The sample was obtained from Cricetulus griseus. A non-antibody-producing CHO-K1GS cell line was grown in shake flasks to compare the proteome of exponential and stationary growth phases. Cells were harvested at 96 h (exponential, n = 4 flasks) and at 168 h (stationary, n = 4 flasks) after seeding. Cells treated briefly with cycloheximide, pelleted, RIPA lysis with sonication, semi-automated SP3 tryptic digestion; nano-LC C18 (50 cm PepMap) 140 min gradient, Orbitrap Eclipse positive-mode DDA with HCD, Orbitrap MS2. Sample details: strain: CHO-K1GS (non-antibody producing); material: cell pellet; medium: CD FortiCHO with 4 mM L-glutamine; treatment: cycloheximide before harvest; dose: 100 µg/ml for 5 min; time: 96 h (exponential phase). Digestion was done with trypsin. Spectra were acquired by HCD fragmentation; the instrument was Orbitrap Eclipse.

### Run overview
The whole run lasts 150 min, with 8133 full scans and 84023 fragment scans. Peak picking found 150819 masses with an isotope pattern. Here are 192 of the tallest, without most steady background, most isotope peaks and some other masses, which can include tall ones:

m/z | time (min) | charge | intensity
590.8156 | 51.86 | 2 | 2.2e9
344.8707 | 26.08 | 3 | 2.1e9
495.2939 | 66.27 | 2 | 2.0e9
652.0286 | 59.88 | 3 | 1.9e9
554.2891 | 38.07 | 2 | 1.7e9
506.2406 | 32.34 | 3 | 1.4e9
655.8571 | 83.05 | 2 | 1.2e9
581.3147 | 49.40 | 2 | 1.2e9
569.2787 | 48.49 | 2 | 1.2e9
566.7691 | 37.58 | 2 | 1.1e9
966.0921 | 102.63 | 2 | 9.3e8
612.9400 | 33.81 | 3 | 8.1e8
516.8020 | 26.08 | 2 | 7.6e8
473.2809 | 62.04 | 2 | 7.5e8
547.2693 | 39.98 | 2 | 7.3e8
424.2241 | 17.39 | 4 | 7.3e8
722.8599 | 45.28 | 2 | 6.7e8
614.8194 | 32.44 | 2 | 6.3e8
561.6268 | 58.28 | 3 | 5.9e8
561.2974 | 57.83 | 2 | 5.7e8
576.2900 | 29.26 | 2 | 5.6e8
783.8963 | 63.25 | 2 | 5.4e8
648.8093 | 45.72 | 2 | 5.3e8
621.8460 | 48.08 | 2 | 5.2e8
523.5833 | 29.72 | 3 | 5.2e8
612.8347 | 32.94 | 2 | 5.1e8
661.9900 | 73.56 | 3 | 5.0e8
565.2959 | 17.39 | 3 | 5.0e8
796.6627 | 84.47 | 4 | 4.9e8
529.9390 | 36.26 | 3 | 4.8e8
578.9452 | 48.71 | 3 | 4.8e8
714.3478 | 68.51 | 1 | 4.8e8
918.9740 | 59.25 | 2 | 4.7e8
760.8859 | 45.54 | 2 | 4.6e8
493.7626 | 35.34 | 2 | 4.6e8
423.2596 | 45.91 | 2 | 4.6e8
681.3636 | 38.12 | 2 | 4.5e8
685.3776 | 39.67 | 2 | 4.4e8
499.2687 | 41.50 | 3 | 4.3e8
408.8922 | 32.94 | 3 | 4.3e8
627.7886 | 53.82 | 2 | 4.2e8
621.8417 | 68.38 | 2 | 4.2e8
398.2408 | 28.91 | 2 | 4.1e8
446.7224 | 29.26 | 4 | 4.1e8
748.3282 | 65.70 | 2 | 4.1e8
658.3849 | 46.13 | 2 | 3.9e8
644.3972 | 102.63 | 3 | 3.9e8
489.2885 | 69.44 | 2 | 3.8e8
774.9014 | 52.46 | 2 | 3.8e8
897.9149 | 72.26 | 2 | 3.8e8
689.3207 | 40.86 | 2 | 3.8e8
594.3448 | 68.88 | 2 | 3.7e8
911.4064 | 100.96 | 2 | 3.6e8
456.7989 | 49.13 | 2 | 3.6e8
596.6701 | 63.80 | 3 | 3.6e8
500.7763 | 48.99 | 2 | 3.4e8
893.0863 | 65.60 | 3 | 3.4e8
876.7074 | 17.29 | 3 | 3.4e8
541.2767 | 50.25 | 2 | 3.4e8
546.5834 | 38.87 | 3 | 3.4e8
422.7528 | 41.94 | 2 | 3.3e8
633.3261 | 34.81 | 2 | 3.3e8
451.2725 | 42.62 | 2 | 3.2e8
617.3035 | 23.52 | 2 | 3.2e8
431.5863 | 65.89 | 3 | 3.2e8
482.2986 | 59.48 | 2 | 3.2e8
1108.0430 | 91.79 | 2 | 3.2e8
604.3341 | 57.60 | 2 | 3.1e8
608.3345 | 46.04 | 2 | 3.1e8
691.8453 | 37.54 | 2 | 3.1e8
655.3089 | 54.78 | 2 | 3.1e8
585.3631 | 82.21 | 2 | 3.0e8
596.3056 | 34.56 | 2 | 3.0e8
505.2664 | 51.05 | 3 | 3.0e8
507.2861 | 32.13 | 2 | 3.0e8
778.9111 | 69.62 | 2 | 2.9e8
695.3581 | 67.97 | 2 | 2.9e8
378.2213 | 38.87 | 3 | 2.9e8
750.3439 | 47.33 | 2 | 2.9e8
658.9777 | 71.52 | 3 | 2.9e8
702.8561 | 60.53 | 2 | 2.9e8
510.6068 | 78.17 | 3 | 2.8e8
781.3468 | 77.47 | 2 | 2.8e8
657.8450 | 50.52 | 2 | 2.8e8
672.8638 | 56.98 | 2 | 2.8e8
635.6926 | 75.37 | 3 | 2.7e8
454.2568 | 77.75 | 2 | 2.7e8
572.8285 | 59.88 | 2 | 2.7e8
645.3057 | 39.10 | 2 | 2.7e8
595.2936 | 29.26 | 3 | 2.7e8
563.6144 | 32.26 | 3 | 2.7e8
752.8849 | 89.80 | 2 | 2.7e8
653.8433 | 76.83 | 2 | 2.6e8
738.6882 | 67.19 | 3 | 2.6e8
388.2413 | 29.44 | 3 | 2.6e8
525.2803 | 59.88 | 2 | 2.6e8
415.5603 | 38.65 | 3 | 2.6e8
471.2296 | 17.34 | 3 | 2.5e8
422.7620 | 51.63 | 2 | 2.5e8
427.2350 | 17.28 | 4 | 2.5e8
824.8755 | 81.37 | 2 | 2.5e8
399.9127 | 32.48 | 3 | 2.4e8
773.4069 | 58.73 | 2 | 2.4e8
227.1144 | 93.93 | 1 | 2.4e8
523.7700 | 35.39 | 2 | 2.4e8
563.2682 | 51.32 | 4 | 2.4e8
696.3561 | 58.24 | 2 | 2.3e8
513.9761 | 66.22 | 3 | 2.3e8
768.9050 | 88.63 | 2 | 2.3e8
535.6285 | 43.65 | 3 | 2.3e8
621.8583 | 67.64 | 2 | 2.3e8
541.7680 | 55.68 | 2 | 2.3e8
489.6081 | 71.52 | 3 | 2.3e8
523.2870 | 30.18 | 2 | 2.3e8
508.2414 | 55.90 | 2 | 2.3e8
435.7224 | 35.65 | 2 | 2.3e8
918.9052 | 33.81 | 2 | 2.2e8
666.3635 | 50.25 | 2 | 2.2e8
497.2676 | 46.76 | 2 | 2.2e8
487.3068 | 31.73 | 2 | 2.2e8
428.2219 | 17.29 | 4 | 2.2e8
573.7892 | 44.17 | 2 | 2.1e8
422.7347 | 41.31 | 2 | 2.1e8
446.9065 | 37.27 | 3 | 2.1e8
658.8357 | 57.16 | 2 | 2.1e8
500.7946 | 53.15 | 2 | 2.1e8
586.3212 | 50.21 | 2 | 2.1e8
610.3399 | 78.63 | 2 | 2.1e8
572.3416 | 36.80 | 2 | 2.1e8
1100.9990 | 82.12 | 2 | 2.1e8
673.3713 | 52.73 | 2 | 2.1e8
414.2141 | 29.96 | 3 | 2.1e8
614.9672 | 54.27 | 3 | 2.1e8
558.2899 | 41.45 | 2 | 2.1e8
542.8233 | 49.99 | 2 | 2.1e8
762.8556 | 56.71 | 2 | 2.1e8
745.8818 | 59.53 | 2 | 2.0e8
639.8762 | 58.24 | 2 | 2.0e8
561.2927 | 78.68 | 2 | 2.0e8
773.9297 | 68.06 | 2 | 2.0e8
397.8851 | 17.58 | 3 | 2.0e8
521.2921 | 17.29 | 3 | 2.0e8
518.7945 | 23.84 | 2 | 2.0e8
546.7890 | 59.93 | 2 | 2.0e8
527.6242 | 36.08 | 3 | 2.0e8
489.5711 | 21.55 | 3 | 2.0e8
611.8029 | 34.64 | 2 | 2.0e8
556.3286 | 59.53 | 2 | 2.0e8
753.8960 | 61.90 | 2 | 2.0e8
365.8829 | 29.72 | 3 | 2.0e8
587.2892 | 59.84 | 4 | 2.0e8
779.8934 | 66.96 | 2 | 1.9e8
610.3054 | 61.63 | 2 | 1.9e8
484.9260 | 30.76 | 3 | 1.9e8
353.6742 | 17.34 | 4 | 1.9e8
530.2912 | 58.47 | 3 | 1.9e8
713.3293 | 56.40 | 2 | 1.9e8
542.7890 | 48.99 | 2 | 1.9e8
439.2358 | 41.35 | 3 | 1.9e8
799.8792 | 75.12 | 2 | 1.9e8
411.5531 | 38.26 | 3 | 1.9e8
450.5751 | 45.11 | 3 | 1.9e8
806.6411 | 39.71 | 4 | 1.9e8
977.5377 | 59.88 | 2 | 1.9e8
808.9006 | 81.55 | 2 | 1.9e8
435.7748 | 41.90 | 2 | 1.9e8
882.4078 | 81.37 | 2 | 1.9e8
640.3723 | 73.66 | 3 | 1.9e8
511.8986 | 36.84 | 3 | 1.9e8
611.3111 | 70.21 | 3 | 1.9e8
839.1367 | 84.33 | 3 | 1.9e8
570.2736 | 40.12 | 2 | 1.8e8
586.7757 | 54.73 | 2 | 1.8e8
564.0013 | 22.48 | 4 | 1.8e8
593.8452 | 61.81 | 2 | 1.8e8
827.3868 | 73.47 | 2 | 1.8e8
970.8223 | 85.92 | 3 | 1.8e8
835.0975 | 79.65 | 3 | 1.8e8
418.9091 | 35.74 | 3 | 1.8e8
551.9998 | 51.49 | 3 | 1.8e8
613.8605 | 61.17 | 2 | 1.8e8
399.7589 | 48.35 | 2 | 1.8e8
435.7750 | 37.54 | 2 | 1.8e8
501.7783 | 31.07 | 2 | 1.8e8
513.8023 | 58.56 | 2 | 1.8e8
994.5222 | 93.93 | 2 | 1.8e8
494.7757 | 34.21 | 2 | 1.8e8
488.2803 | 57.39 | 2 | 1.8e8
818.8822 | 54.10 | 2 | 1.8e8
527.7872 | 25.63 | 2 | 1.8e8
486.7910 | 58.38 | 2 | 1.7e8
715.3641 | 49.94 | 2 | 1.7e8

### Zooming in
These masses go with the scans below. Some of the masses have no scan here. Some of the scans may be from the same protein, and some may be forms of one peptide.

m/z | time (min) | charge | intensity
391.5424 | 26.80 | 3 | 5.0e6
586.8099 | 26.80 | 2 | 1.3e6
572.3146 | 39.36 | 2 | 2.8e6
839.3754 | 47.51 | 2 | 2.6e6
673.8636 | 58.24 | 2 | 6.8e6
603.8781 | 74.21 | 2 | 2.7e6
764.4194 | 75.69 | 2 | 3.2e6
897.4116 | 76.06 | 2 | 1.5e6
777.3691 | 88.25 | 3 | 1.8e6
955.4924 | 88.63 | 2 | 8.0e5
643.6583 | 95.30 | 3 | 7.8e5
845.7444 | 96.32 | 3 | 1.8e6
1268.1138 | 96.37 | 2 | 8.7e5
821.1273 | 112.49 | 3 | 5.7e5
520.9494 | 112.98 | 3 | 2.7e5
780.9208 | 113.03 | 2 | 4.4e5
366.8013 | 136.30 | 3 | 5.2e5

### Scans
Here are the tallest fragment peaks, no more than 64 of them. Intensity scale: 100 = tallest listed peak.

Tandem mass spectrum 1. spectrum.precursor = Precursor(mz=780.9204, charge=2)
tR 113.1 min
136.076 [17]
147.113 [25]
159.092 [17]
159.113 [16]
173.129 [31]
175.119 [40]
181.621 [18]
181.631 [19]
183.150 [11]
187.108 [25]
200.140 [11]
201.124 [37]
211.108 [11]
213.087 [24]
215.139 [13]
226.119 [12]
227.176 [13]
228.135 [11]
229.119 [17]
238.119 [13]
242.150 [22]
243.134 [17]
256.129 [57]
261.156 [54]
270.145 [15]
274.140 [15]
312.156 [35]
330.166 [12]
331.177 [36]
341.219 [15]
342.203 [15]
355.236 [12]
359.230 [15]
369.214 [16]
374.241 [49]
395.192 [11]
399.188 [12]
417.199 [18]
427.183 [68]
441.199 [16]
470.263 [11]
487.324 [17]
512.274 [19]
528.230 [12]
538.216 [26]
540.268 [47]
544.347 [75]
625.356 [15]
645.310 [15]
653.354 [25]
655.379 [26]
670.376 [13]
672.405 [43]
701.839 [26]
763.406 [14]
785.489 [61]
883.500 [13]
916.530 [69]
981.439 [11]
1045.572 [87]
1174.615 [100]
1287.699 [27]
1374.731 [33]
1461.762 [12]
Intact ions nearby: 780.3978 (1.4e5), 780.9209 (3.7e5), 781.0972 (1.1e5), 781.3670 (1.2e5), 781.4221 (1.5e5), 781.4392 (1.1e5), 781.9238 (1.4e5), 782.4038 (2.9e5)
Candidates:
1) VSSLEEMLQGLLNK (confidence 0.99)
Peak annotations:
m/z 147.113: y1
m/z 261.156: y2
m/z 374.241: y3
m/z 487.324: y4
m/z 544.347: y5
m/z 672.405: y6
m/z 785.489: y7
m/z 916.530: y8
m/z 1045.572: y9
m/z 1174.615: y10
m/z 1287.699: y11
m/z 1374.731: y12
m/z 1461.762: y13
m/z 187.108: b2
m/z 274.140: b3
m/z 645.310: b6
m/z 655.379: y6-NH3
m/z 256.129: b3-H2O
m/z 369.214: b4-H2O
m/z 159.113: a2
m/z 173.129: int. SL-CO
m/z 200.140: int. LN-CO
m/z 201.124: int. SL
m/z 215.139: int. LE-CO
m/z 227.176: int. LL
m/z 228.135: int. LN
m/z 242.150: int. LQ
m/z 243.134: int. LE
m/z 312.156: int. SLE-H2O
m/z 330.166: int. SLE
m/z 341.219: int. LLN
m/z 417.199: int. SSLE

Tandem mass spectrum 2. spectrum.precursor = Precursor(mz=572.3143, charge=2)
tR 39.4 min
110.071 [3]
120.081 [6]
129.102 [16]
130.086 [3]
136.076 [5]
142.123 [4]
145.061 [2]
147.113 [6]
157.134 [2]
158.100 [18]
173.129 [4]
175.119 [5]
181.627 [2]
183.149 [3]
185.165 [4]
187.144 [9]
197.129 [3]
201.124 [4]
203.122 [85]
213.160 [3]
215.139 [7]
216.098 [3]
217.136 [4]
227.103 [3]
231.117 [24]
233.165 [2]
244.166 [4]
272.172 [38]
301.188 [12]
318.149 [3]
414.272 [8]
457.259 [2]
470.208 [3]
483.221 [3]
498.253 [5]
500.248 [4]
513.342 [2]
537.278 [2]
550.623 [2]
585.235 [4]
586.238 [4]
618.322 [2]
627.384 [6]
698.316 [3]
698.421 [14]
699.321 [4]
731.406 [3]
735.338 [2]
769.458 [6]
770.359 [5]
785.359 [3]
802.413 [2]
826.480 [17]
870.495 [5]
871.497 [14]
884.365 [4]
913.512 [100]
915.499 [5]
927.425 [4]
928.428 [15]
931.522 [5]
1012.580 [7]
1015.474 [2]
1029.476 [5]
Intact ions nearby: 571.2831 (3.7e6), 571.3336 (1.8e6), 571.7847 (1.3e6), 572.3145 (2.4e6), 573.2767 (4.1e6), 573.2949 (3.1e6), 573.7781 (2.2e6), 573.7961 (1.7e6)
Candidates:
1) MVSGAANVIGPK (confidence 0.99)
Peak annotations:
m/z 147.113: y1
m/z 244.166: y2
m/z 301.188: y3
m/z 414.272: y4
m/z 513.342: y5
m/z 627.384: y6
m/z 698.421: y7
m/z 769.458: y8
m/z 826.480: y9
m/z 913.512: y10
m/z 457.259: y10^2+
m/z 1012.580: y11
m/z 231.117: b2
m/z 318.149: b3
m/z 129.102: y1-H2O
m/z 130.086: y1-NH3
m/z 203.122: a2
m/z 145.061: int. SG
m/z 185.165: int. VI-CO
m/z 213.160: int. VI
m/z 216.098: int. SGA

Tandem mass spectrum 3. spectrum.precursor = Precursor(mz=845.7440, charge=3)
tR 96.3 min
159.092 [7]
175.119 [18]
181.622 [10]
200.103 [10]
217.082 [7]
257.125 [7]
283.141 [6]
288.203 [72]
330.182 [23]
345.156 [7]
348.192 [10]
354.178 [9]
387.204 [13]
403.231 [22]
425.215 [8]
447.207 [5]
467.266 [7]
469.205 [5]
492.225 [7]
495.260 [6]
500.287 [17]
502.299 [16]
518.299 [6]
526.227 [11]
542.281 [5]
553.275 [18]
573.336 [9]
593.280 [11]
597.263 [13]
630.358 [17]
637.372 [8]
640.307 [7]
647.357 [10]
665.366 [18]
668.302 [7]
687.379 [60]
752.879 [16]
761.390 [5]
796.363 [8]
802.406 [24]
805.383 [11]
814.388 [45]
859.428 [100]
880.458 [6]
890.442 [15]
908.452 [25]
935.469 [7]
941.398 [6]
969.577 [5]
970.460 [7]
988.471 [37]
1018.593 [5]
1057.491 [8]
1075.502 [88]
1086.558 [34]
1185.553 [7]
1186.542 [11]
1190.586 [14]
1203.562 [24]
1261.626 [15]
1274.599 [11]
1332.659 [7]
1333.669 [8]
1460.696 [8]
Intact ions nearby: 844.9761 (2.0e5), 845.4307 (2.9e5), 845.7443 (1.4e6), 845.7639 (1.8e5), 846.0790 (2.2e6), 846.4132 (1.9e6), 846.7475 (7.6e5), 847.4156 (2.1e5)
Candidates:
1) FSLFGLGGEPAGGAAQSEGDGGAVDLR (confidence 0.99)
Peak annotations:
m/z 175.119: y1
m/z 288.203: y2
m/z 403.231: y3
m/z 502.299: y4
m/z 573.336: y5
m/z 630.358: y6
m/z 687.379: y7
m/z 802.406: y8
m/z 859.428: y9
m/z 988.471: y10
m/z 1075.502: y11
m/z 1203.562: y12
m/z 1274.599: y13
m/z 814.388: y18^2+
m/z 348.192: b3
m/z 495.260: b4
m/z 665.366: b6
m/z 908.452: b9
m/z 1190.586: b13
m/z 1261.626: b14
m/z 1332.659: b15
m/z 970.460: y10-H2O
m/z 1057.491: y11-H2O
m/z 1185.553: y12-H2O
m/z 1186.542: y12-NH3
m/z 593.280: y12-H2O^2+
m/z 805.383: y18-H2O^2+
m/z 330.182: b3-H2O
m/z 647.357: b6-H2O
m/z 890.442: b9-H2O
m/z 467.266: a4
m/z 637.372: a6
m/z 880.458: a9
m/z 200.103: int. AQ
m/z 217.082: int. SE
m/z 257.125: int. AGGA
m/z 283.141: int. PAGG
m/z 354.178: int. PAGGA
m/z 425.215: int. PAGGAA
m/z 1333.669: b15 M+1

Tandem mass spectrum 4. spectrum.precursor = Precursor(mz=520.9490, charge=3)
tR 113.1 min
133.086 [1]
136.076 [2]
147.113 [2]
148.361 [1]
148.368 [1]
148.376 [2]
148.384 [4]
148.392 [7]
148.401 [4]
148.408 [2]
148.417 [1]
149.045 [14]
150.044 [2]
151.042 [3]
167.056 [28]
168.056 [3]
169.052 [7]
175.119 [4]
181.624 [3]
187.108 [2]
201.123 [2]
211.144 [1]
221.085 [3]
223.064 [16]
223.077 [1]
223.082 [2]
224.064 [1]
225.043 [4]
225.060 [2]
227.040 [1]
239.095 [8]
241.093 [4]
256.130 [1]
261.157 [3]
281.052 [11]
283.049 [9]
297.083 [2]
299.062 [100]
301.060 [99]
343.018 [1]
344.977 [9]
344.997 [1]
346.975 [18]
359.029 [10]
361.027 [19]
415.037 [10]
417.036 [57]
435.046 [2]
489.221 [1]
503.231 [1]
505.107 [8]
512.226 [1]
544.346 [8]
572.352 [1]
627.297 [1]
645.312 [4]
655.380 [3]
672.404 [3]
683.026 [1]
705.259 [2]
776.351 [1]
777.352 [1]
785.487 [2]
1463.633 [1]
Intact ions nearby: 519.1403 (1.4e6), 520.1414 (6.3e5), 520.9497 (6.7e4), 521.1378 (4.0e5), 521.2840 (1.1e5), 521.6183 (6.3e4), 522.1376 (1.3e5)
Same neutral mass as scan 1, at another charge and at about the same time. Recurring here: scan 1's b2, b6, y1, y2, y5, y6 and y7.
Candidates:
1) VSSLEEMLQGLLNK (confidence 0.90)
Peak annotations:
m/z 147.113: y1
m/z 261.157: y2
m/z 544.346: y5
m/z 672.404: y6
m/z 785.487: y7
m/z 187.108: b2
m/z 645.312: b6
m/z 776.351: b7
m/z 655.380: y6-NH3
m/z 256.130: b3-H2O
m/z 627.297: b6-H2O

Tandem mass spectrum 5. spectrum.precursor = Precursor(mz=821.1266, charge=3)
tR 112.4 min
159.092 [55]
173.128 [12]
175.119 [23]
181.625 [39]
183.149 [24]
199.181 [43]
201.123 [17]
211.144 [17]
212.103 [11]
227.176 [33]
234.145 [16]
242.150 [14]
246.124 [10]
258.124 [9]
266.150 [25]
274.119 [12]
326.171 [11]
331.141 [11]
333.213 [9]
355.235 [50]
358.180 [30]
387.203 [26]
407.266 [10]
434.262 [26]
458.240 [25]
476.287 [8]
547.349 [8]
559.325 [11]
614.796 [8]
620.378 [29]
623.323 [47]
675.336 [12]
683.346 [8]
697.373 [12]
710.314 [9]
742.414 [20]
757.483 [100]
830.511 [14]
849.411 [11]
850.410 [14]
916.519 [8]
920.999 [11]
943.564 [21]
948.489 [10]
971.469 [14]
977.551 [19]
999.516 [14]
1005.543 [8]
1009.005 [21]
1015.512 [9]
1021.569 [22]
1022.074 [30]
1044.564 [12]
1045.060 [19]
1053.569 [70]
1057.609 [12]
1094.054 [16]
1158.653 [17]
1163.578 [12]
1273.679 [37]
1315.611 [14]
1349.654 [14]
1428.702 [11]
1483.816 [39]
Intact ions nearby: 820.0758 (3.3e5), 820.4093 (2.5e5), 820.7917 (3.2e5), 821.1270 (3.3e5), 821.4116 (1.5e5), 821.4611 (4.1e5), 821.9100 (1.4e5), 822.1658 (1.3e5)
Candidates: unknown
Seems to contain ions of: LLQPPAPIM[Oxidation]PLDTNWPLLTVSK (3+), giving b2 227.176, y2 234.145, y3 333.213, b3 355.235, y4 434.262, y5 547.349, b6 620.378, y7 757.483, b8 830.511, y8 943.564, b9 977.551, y9 1057.609, y10 1158.653, y11 1273.679, y13 1483.816

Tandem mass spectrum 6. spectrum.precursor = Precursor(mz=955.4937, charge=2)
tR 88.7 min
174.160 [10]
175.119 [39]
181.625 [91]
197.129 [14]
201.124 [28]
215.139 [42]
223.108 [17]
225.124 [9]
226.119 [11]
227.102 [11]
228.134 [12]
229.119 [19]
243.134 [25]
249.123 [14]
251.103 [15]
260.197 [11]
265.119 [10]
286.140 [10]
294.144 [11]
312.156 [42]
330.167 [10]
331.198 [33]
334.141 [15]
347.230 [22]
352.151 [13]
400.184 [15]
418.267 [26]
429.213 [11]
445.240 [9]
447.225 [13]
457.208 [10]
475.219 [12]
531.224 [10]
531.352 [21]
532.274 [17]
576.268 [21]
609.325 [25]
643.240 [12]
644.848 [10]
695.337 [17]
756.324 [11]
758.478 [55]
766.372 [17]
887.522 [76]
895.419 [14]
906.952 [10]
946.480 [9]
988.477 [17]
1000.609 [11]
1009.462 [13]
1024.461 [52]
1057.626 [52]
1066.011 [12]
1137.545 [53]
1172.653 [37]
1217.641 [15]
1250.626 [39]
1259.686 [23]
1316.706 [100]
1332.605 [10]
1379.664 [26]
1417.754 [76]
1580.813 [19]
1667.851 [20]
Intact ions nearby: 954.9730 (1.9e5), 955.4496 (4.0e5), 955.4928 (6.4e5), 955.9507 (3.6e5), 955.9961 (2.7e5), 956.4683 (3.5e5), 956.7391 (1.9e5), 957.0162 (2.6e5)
Candidates:
1) EISYTGSDGIEGGLLASIK (confidence 0.99)
Peak annotations:
m/z 260.197: y2
m/z 347.230: y3
m/z 418.267: y4
m/z 531.352: y5
m/z 758.478: y8
m/z 887.522: y9
m/z 1000.609: y10
m/z 1057.626: y11
m/z 1172.653: y12
m/z 1259.686: y13
m/z 1316.706: y14
m/z 1417.754: y15
m/z 1580.813: y16
m/z 1667.851: y17
m/z 243.134: b2
m/z 330.167: b3
m/z 225.124: b2-H2O
m/z 312.156: b3-H2O
m/z 475.219: b4-H2O
m/z 576.268: b5-H2O
m/z 215.139: a2
m/z 946.480: precursor-H2O^2+
m/z 201.124: int. IS
m/z 223.108: int. SY-CO
m/z 228.134: int. GGL
m/z 251.103: int. SY
m/z 265.119: int. YT
m/z 286.140: int. DGI
m/z 334.141: int. SYT-H2O
m/z 352.151: int. SYT

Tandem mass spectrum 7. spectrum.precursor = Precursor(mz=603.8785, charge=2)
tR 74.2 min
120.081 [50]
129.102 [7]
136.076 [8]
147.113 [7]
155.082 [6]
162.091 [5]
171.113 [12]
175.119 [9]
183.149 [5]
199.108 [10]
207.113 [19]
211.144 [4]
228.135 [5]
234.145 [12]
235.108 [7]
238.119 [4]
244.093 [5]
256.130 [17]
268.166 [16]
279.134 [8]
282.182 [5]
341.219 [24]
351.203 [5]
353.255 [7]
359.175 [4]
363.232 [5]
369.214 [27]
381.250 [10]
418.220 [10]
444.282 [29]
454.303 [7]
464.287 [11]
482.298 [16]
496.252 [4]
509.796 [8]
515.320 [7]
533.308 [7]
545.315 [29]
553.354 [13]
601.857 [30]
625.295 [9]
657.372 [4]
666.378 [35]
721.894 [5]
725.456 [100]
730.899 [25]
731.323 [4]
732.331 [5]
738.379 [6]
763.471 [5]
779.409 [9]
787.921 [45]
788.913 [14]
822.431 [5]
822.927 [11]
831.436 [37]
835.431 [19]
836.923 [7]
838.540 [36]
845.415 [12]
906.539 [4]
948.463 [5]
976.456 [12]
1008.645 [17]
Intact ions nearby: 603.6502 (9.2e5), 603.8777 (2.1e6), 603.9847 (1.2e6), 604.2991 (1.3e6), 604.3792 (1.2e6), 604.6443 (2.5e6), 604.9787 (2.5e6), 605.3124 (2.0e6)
Candidates:
1) TPGIIPLAPISK (confidence 0.99)
Peak annotations:
m/z 147.113: y1
m/z 234.145: y2
m/z 444.282: y4
m/z 515.320: y5
m/z 725.456: y7
m/z 363.232: y7^2+
m/z 838.540: y8
m/z 1008.645: y10
m/z 553.354: y11^2+
m/z 199.108: b2
m/z 256.130: b3
m/z 369.214: b4
m/z 482.298: b5
m/z 763.471: b8
m/z 129.102: y1-H2O
m/z 238.119: b3-H2O
m/z 351.203: b4-H2O
m/z 464.287: b5-H2O
m/z 171.113: a2
m/z 228.135: a3
m/z 341.219: a4
m/z 454.303: a5
m/z 268.166: int. PGI
m/z 282.182: int. PLA
m/z 381.250: int. PGII
Further peaks fit a co-eluting peptide: SFPRDELMPLESAYR (3+), giving y1 175.119, b2 235.108, y4 496.252, y5 625.295, b6 732.331, y6 738.379, y7 835.431, b7 845.415, b8 976.456

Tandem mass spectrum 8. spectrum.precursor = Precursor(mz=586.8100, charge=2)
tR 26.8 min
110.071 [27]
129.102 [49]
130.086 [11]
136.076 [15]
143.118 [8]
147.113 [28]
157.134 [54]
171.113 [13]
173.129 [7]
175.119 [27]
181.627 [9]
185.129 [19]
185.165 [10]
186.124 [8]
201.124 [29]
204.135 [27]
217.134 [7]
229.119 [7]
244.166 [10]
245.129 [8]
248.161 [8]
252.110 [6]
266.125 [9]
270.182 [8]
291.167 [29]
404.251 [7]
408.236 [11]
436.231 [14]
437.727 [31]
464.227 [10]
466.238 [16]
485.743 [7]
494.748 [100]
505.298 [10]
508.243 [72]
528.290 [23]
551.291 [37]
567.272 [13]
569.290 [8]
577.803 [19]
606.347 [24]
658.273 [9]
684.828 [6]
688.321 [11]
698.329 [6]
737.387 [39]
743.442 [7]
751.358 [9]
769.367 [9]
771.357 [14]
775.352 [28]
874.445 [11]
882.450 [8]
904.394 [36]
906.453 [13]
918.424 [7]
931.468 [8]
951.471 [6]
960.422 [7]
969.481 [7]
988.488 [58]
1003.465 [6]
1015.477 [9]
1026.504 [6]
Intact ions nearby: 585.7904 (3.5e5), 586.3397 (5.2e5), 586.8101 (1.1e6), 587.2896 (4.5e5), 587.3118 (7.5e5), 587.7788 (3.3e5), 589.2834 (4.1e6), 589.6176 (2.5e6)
Candidates:
1) ALGGHMTTLSGK (confidence 0.99)
Peak annotations:
m/z 147.113: y1
m/z 204.135: y2
m/z 291.167: y3
m/z 404.251: y4
m/z 505.298: y5
m/z 606.347: y6
m/z 737.387: y7
m/z 874.445: y8
m/z 437.727: y8^2+
m/z 931.468: y9
m/z 466.238: y9^2+
m/z 988.488: y10
m/z 494.748: y10^2+
m/z 551.291: y11^2+
m/z 185.129: b2
m/z 436.231: b5
m/z 567.272: b6
m/z 769.367: b8
m/z 882.450: b9
m/z 969.481: b10
m/z 1026.504: b11
m/z 129.102: y1-H2O
m/z 130.086: y1-NH3
m/z 186.124: y2-H2O
m/z 485.743: y10-H2O^2+
m/z 751.358: b8-H2O
m/z 951.471: b10-H2O
m/z 157.134: a2
m/z 408.236: a5
m/z 577.803: precursor-H2O^2+
m/z 143.118: int. LG-CO
m/z 171.113: int. LG
m/z 173.129: int. LS-CO
m/z 201.124: int. LS
m/z 252.110: int. GGH
m/z 110.071: immonium H

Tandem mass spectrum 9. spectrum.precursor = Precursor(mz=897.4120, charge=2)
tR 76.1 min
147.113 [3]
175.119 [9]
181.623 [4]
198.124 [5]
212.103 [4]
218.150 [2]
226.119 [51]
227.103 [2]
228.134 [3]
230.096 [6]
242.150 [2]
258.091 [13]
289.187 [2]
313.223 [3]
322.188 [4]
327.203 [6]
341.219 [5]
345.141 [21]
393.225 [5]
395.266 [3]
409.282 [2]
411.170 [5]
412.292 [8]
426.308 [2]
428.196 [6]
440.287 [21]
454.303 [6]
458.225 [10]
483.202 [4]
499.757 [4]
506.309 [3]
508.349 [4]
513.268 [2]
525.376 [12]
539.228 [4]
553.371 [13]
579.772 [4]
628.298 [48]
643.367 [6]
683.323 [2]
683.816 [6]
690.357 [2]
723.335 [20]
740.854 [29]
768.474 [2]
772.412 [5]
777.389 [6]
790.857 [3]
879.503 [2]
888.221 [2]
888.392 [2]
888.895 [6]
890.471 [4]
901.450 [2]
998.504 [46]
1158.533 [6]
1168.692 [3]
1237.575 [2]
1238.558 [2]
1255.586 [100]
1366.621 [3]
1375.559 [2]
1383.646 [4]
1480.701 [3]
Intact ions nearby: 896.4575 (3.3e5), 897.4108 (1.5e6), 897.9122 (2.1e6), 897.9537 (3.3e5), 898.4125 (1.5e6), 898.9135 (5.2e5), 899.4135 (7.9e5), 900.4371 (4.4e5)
Candidates:
1) C[Pyro-carbamidomethyl]GLPQPC[Carbamidomethyl]PEEHLAFR (confidence 0.70)
Peak annotations:
m/z 175.119: y1
m/z 322.188: y2
m/z 393.225: y3
m/z 506.309: y4
m/z 643.367: y5
m/z 772.412: y6
m/z 901.450: y7
m/z 998.504: y8
m/z 499.757: y8^2+
m/z 1158.533: y9
m/z 579.772: y9^2+
m/z 1255.586: y10
m/z 628.298: y10^2+
m/z 1383.646: y11
m/z 1480.701: y12
m/z 740.854: y12^2+
m/z 411.170: b4
m/z 539.228: b5
m/z 1237.575: y10-H2O
m/z 1238.558: y10-NH3
m/z 1366.621: y11-NH3
m/z 683.323: y11-H2O^2+
m/z 683.816: y11-NH3^2+
m/z 888.895: precursor-NH3^2+
m/z 198.124: int. PQ-CO
m/z 226.119: int. PQ
m/z 227.103: int. PE
m/z 230.096: int. PC[Carbamidomethyl]-CO
m/z 258.091: int. PC[Carbamidomethyl]
m/z 483.202: int. PQPC[Carbamidomethyl]

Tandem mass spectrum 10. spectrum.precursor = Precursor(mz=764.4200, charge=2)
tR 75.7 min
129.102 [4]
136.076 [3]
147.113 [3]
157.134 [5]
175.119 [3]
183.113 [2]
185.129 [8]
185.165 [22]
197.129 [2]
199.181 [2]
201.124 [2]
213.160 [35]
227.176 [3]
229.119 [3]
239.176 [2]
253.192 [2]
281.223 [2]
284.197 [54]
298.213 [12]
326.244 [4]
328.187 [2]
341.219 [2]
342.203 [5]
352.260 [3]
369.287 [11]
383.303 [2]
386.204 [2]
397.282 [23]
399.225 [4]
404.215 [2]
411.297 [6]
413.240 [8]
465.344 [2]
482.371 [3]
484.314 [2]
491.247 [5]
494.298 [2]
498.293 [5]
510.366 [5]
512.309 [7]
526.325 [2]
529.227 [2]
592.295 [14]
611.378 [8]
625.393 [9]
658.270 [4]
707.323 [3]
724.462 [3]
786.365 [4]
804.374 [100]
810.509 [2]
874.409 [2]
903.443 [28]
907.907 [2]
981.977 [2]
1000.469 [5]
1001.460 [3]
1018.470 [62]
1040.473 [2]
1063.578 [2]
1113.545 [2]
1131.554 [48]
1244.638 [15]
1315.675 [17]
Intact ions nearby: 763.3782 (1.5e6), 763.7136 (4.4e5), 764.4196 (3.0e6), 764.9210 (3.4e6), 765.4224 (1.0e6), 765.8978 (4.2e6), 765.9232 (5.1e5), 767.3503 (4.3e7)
Candidates:
1) VLALLDVPDTSQEK (confidence 0.99)
Peak annotations:
m/z 147.113: y1
m/z 404.215: y3
m/z 491.247: y4
m/z 592.295: y5
m/z 707.323: y6
m/z 804.374: y7
m/z 903.443: y8
m/z 1018.470: y9
m/z 1131.554: y10
m/z 1244.638: y11
m/z 1315.675: y12
m/z 213.160: b2
m/z 284.197: b3
m/z 397.282: b4
m/z 510.366: b5
m/z 625.393: b6
m/z 724.462: b7
m/z 129.102: y1-H2O
m/z 386.204: y3-H2O
m/z 786.365: y7-H2O
m/z 1000.469: y9-H2O
m/z 1113.545: y10-H2O
m/z 185.165: a2
m/z 369.287: a4
m/z 482.371: a5
m/z 157.134: int. LA-CO
m/z 185.129: int. LA
m/z 197.129: int. VP
m/z 199.181: int. LL-CO
m/z 201.124: int. LD-CO
m/z 227.176: int. LL
m/z 229.119: int. LD
m/z 298.213: int. LAL
m/z 328.187: int. LDV
m/z 342.203: int. LLD
m/z 411.297: int. LALL
m/z 413.240: int. ALLD
m/z 529.227: int. PDTSQ
m/z 658.270: int. PDTSQE

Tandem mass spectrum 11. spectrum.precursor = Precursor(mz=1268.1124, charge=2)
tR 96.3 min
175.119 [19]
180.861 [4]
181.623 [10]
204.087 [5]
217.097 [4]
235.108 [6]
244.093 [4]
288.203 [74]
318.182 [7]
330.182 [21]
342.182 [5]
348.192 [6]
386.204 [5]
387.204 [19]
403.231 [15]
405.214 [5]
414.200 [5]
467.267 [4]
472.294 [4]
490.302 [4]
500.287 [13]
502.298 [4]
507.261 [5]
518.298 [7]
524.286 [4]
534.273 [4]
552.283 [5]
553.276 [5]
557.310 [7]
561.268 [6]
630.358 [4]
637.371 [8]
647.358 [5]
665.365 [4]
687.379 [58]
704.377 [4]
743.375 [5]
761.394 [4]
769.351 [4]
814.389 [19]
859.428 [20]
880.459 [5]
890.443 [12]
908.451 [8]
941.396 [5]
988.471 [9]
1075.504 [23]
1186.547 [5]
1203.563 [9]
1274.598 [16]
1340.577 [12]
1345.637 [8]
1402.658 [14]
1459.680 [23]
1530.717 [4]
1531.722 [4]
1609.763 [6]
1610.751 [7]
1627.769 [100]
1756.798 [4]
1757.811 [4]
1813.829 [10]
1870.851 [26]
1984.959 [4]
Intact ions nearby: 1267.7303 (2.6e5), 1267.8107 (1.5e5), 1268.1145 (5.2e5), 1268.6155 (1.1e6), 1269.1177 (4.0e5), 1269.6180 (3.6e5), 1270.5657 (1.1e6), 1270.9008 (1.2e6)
Same neutral mass as scan 3, at another charge and at about the same time. The peaks in common include that scan's y6, y7, y9, y10, y11, y12, y13 and y18^2+.
Candidates:
1) FSLFGLGGEPAGGAAQSEGDGGAVDLR (confidence 0.98)
Peak annotations:
m/z 175.119: y1
m/z 288.203: y2
m/z 403.231: y3
m/z 502.298: y4
m/z 630.358: y6
m/z 687.379: y7
m/z 859.428: y9
m/z 988.471: y10
m/z 1075.504: y11
m/z 1203.563: y12
m/z 1274.598: y13
m/z 1345.637: y14
m/z 1402.658: y15
m/z 1459.680: y16
m/z 1530.717: y17
m/z 1627.769: y18
m/z 814.389: y18^2+
m/z 1756.798: y19
m/z 1813.829: y20
m/z 1870.851: y21
m/z 235.108: b2
m/z 348.192: b3
m/z 552.283: b5
m/z 665.365: b6
m/z 908.451: b9
m/z 386.204: y3-NH3
m/z 1609.763: y18-H2O
m/z 1610.751: y18-NH3
m/z 217.097: b2-H2O
m/z 330.182: b3-H2O
m/z 534.273: b5-H2O
m/z 647.358: b6-H2O
m/z 704.377: b7-H2O
m/z 761.394: b8-H2O
m/z 890.443: b9-H2O
m/z 524.286: a5
m/z 637.371: a6
m/z 880.459: a9
m/z 244.093: int. GGE
m/z 318.182: int. LFG
m/z 405.214: int. SLFG
m/z 1531.722: y17 M+1
m/z 1757.811: y19 M+1

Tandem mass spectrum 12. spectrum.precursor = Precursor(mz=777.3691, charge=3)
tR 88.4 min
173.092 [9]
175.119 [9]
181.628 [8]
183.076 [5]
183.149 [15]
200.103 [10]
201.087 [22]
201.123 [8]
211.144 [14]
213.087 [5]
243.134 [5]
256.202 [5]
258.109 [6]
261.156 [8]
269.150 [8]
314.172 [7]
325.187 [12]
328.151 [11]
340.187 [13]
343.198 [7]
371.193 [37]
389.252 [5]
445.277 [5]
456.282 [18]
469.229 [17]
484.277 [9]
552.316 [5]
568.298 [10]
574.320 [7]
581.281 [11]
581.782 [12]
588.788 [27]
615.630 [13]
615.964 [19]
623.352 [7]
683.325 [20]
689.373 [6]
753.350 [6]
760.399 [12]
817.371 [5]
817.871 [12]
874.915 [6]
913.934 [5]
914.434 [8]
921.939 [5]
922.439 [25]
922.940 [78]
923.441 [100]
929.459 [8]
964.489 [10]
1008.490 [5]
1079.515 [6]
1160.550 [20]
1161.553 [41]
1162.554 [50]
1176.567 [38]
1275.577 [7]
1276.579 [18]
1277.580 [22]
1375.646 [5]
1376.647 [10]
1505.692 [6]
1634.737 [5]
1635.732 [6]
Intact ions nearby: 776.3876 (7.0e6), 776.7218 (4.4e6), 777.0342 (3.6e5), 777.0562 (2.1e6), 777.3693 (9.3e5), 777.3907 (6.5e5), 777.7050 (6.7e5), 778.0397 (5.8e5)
Candidates:
1) AQPVQVEEGSEPDGFWEALGGK (confidence 0.90)
Peak annotations:
m/z 261.156: y3
m/z 445.277: y5
m/z 574.320: y6
m/z 760.399: y7
m/z 964.489: y9
m/z 1079.515: y10
m/z 1176.567: y11
m/z 588.788: y11^2+
m/z 200.103: b2
m/z 623.352: b6
m/z 183.076: b2-NH3
Further peaks fit a co-eluting peptide: AELGIPLEEVDPNEMHYLTR (3+), giving y1 175.119, b2 201.087, b3 314.172, b4 371.193, y3 389.252, b5 484.277, y4 552.316, y5 689.373, y9 1160.550, y10 1275.577

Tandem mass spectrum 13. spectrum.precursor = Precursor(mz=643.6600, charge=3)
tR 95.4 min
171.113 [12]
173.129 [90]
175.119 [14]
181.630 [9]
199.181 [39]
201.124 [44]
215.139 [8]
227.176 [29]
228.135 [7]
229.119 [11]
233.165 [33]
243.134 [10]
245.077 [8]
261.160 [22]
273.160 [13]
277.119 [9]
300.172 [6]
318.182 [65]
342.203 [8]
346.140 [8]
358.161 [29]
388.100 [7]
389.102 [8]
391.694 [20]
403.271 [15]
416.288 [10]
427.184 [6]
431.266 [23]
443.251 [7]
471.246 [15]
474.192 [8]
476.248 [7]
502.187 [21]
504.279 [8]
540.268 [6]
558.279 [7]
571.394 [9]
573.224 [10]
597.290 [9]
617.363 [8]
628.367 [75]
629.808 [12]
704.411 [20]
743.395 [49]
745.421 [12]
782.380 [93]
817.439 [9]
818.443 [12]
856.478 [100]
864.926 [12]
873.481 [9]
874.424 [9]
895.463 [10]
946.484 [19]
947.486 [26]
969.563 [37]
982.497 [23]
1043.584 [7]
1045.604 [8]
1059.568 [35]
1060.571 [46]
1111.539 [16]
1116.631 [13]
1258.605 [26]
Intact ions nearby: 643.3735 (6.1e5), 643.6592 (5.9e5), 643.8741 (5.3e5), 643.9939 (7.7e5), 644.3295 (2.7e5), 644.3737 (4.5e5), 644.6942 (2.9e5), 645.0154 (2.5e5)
Candidates:
1) SLEDLIFESLPENASHK (confidence 0.90)
Peak annotations:
m/z 782.380: y7
m/z 391.694: y7^2+
m/z 895.463: y8
m/z 982.497: y9
m/z 1111.539: y10
m/z 1258.605: y11
m/z 629.808: y11^2+
m/z 864.926: y15^2+
m/z 201.124: b2
m/z 558.279: b5
m/z 427.184: b4-H2O
m/z 540.268: b5-H2O
m/z 173.129: a2
m/z 342.203: int. DLI
m/z 358.161: int. LED
m/z 471.246: int. LEDL

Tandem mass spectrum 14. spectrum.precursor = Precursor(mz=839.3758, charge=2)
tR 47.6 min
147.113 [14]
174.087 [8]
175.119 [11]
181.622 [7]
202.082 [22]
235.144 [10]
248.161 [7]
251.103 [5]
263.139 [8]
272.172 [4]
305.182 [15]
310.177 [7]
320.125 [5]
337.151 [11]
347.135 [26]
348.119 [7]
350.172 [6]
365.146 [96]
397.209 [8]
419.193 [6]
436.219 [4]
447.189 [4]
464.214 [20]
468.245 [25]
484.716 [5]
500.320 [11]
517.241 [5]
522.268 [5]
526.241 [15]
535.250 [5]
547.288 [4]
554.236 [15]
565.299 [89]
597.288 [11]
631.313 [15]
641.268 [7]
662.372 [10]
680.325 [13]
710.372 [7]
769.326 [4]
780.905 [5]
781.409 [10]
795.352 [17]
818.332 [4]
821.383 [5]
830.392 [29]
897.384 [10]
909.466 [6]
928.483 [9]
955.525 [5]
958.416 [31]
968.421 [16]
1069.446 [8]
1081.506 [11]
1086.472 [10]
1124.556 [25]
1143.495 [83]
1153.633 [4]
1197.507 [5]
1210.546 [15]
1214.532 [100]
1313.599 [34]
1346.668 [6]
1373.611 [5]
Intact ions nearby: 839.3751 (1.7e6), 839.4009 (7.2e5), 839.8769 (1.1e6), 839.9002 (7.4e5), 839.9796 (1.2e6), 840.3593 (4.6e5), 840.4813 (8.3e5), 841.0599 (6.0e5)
Candidates:
1) NSYVAGQYDDPASYK (confidence 0.99)
Peak annotations:
m/z 147.113: y1
m/z 310.177: y2
m/z 397.209: y3
m/z 468.245: y4
m/z 565.299: y5
m/z 680.325: y6
m/z 795.352: y7
m/z 958.416: y8
m/z 1086.472: y9
m/z 1143.495: y10
m/z 1214.532: y11
m/z 1313.599: y12
m/z 202.082: b2
m/z 365.146: b3
m/z 464.214: b4
m/z 535.250: b5
m/z 547.288: y5-H2O
m/z 1069.446: y9-NH3
m/z 1197.507: y11-NH3
m/z 347.135: b3-H2O
m/z 348.119: b3-NH3
m/z 447.189: b4-NH3
m/z 517.241: b5-H2O
m/z 174.087: a2
m/z 337.151: a3
m/z 436.219: a4
m/z 235.144: int. YV-CO
m/z 251.103: int. SY
m/z 263.139: int. YV
m/z 350.172: int. SYV
m/z 419.193: int. PASY

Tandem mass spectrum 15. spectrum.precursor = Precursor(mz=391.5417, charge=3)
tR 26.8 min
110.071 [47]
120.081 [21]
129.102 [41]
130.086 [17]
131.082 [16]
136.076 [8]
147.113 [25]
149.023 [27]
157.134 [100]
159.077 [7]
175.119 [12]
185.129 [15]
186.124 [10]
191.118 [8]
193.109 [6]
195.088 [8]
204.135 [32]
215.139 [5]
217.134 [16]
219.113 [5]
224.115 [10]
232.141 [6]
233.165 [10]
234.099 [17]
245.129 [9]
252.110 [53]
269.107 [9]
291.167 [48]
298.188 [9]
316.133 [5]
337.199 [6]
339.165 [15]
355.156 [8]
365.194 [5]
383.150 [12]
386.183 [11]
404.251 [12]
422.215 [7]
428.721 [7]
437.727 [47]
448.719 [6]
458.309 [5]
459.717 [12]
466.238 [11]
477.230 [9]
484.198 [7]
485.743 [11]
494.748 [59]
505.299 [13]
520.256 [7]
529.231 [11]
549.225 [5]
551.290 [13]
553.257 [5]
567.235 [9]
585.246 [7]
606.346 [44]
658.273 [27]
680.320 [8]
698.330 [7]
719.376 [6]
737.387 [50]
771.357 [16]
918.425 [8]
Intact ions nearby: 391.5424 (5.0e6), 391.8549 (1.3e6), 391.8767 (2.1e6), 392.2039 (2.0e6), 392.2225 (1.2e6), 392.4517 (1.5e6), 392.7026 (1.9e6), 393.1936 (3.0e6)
Same neutral mass as scan 8, in a different charge state and at about the same time. Shared peaks include scan 8's y4, y5, y6, y7, y8^2+, y9^2+, y10^2+ and y11^2+.
Candidates:
1) ALGGHMTTLSGK (confidence 0.99)
Peak annotations:
m/z 147.113: y1
m/z 204.135: y2
m/z 291.167: y3
m/z 404.251: y4
m/z 505.299: y5
m/z 606.346: y6
m/z 737.387: y7
m/z 437.727: y8^2+
m/z 466.238: y9^2+
m/z 494.748: y10^2+
m/z 551.290: y11^2+
m/z 185.129: b2
m/z 129.102: y1-H2O
m/z 130.086: y1-NH3
m/z 186.124: y2-H2O
m/z 719.376: y7-H2O
m/z 428.721: y8-H2O^2+
m/z 485.743: y10-H2O^2+
m/z 157.134: a2
m/z 195.088: int. GH
m/z 215.139: int. TL
m/z 252.110: int. GGH
m/z 269.107: int. HM
m/z 365.194: int. LGGH
m/z 383.150: int. GGHM
m/z 110.071: immonium H

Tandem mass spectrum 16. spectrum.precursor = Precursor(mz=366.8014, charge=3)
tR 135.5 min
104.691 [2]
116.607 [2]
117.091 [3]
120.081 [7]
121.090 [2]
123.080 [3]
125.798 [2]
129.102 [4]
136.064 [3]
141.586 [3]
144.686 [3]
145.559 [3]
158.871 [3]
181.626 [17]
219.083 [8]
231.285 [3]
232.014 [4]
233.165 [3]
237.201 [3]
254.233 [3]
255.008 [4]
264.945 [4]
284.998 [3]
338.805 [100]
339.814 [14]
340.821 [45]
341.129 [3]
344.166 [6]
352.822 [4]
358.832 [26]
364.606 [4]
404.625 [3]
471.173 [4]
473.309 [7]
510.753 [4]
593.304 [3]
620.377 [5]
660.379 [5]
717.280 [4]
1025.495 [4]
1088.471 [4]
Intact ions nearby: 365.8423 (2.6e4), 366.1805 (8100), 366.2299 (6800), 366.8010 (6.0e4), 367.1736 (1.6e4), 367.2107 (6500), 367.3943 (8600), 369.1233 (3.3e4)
Candidates: unassigned

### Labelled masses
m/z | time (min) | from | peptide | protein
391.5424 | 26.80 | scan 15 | ALGGHMTTLSGK | Bpnt2
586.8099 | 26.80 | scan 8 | ALGGHMTTLSGK | Bpnt2
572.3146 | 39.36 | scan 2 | MVSGAANVIGPK | Glucose-6-phosphate 1-dehydrogenase (A0A061HUL7)
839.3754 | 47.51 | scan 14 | NSYVAGQYDDPASYK | Glucose-6-phosphate 1-dehydrogenase (A0A061HUL7)
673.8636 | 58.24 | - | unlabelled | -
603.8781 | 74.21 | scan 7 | TPGIIPLAPISK | Ints13
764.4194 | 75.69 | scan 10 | VLALLDVPDTSQEK | Bpnt2
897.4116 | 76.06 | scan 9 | C[Pyro-carbamidomethyl]GLPQPC[Carbamidomethyl]PEEHLAFR (uncertain) | Glucose-6-phosphate 1-dehydrogenase (A0A061HUL7), if the peptide is right
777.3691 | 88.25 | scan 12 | AQPVQVEEGSEPDGFWEALGGK | Gelsolin (A0A061HXN7)
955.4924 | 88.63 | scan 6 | EISYTGSDGIEGGLLASIK | Bpnt2
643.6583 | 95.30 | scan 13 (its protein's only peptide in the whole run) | SLEDLIFESLPENASHK | Ate1 (rests on one peptide)
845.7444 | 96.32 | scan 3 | FSLFGLGGEPAGGAAQSEGDGGAVDLR | Bpnt2
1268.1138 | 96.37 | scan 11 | FSLFGLGGEPAGGAAQSEGDGGAVDLR | Bpnt2
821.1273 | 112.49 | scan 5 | unlabelled | -
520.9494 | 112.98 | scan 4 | VSSLEEMLQGLLNK | Serine hydrolase-like protein isoform X3 (A0A9J7F600)
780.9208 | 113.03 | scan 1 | VSSLEEMLQGLLNK | Serine hydrolase-like protein isoform X3 (A0A9J7F600)
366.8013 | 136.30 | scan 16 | unlabelled | -

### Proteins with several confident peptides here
- Scans 2 and 14: 2 peptides of Glucose-6-phosphate 1-dehydrogenase (H671_xg20764, A0A061HUL7). These scans cover residues 105-119 and 603-614 of its 1315 residues. Scan 9 may belong here too.
- Scans 3, 6, 8, 10, 11 and 15: 4 peptides of Golgi-resident adenosine 3',5'-bisphosphate 3'-phosphatase (Bpnt2, A0A9J7FEK6). These scans cover residues 36-62, 271-284 and 308-338 of its 357 residues.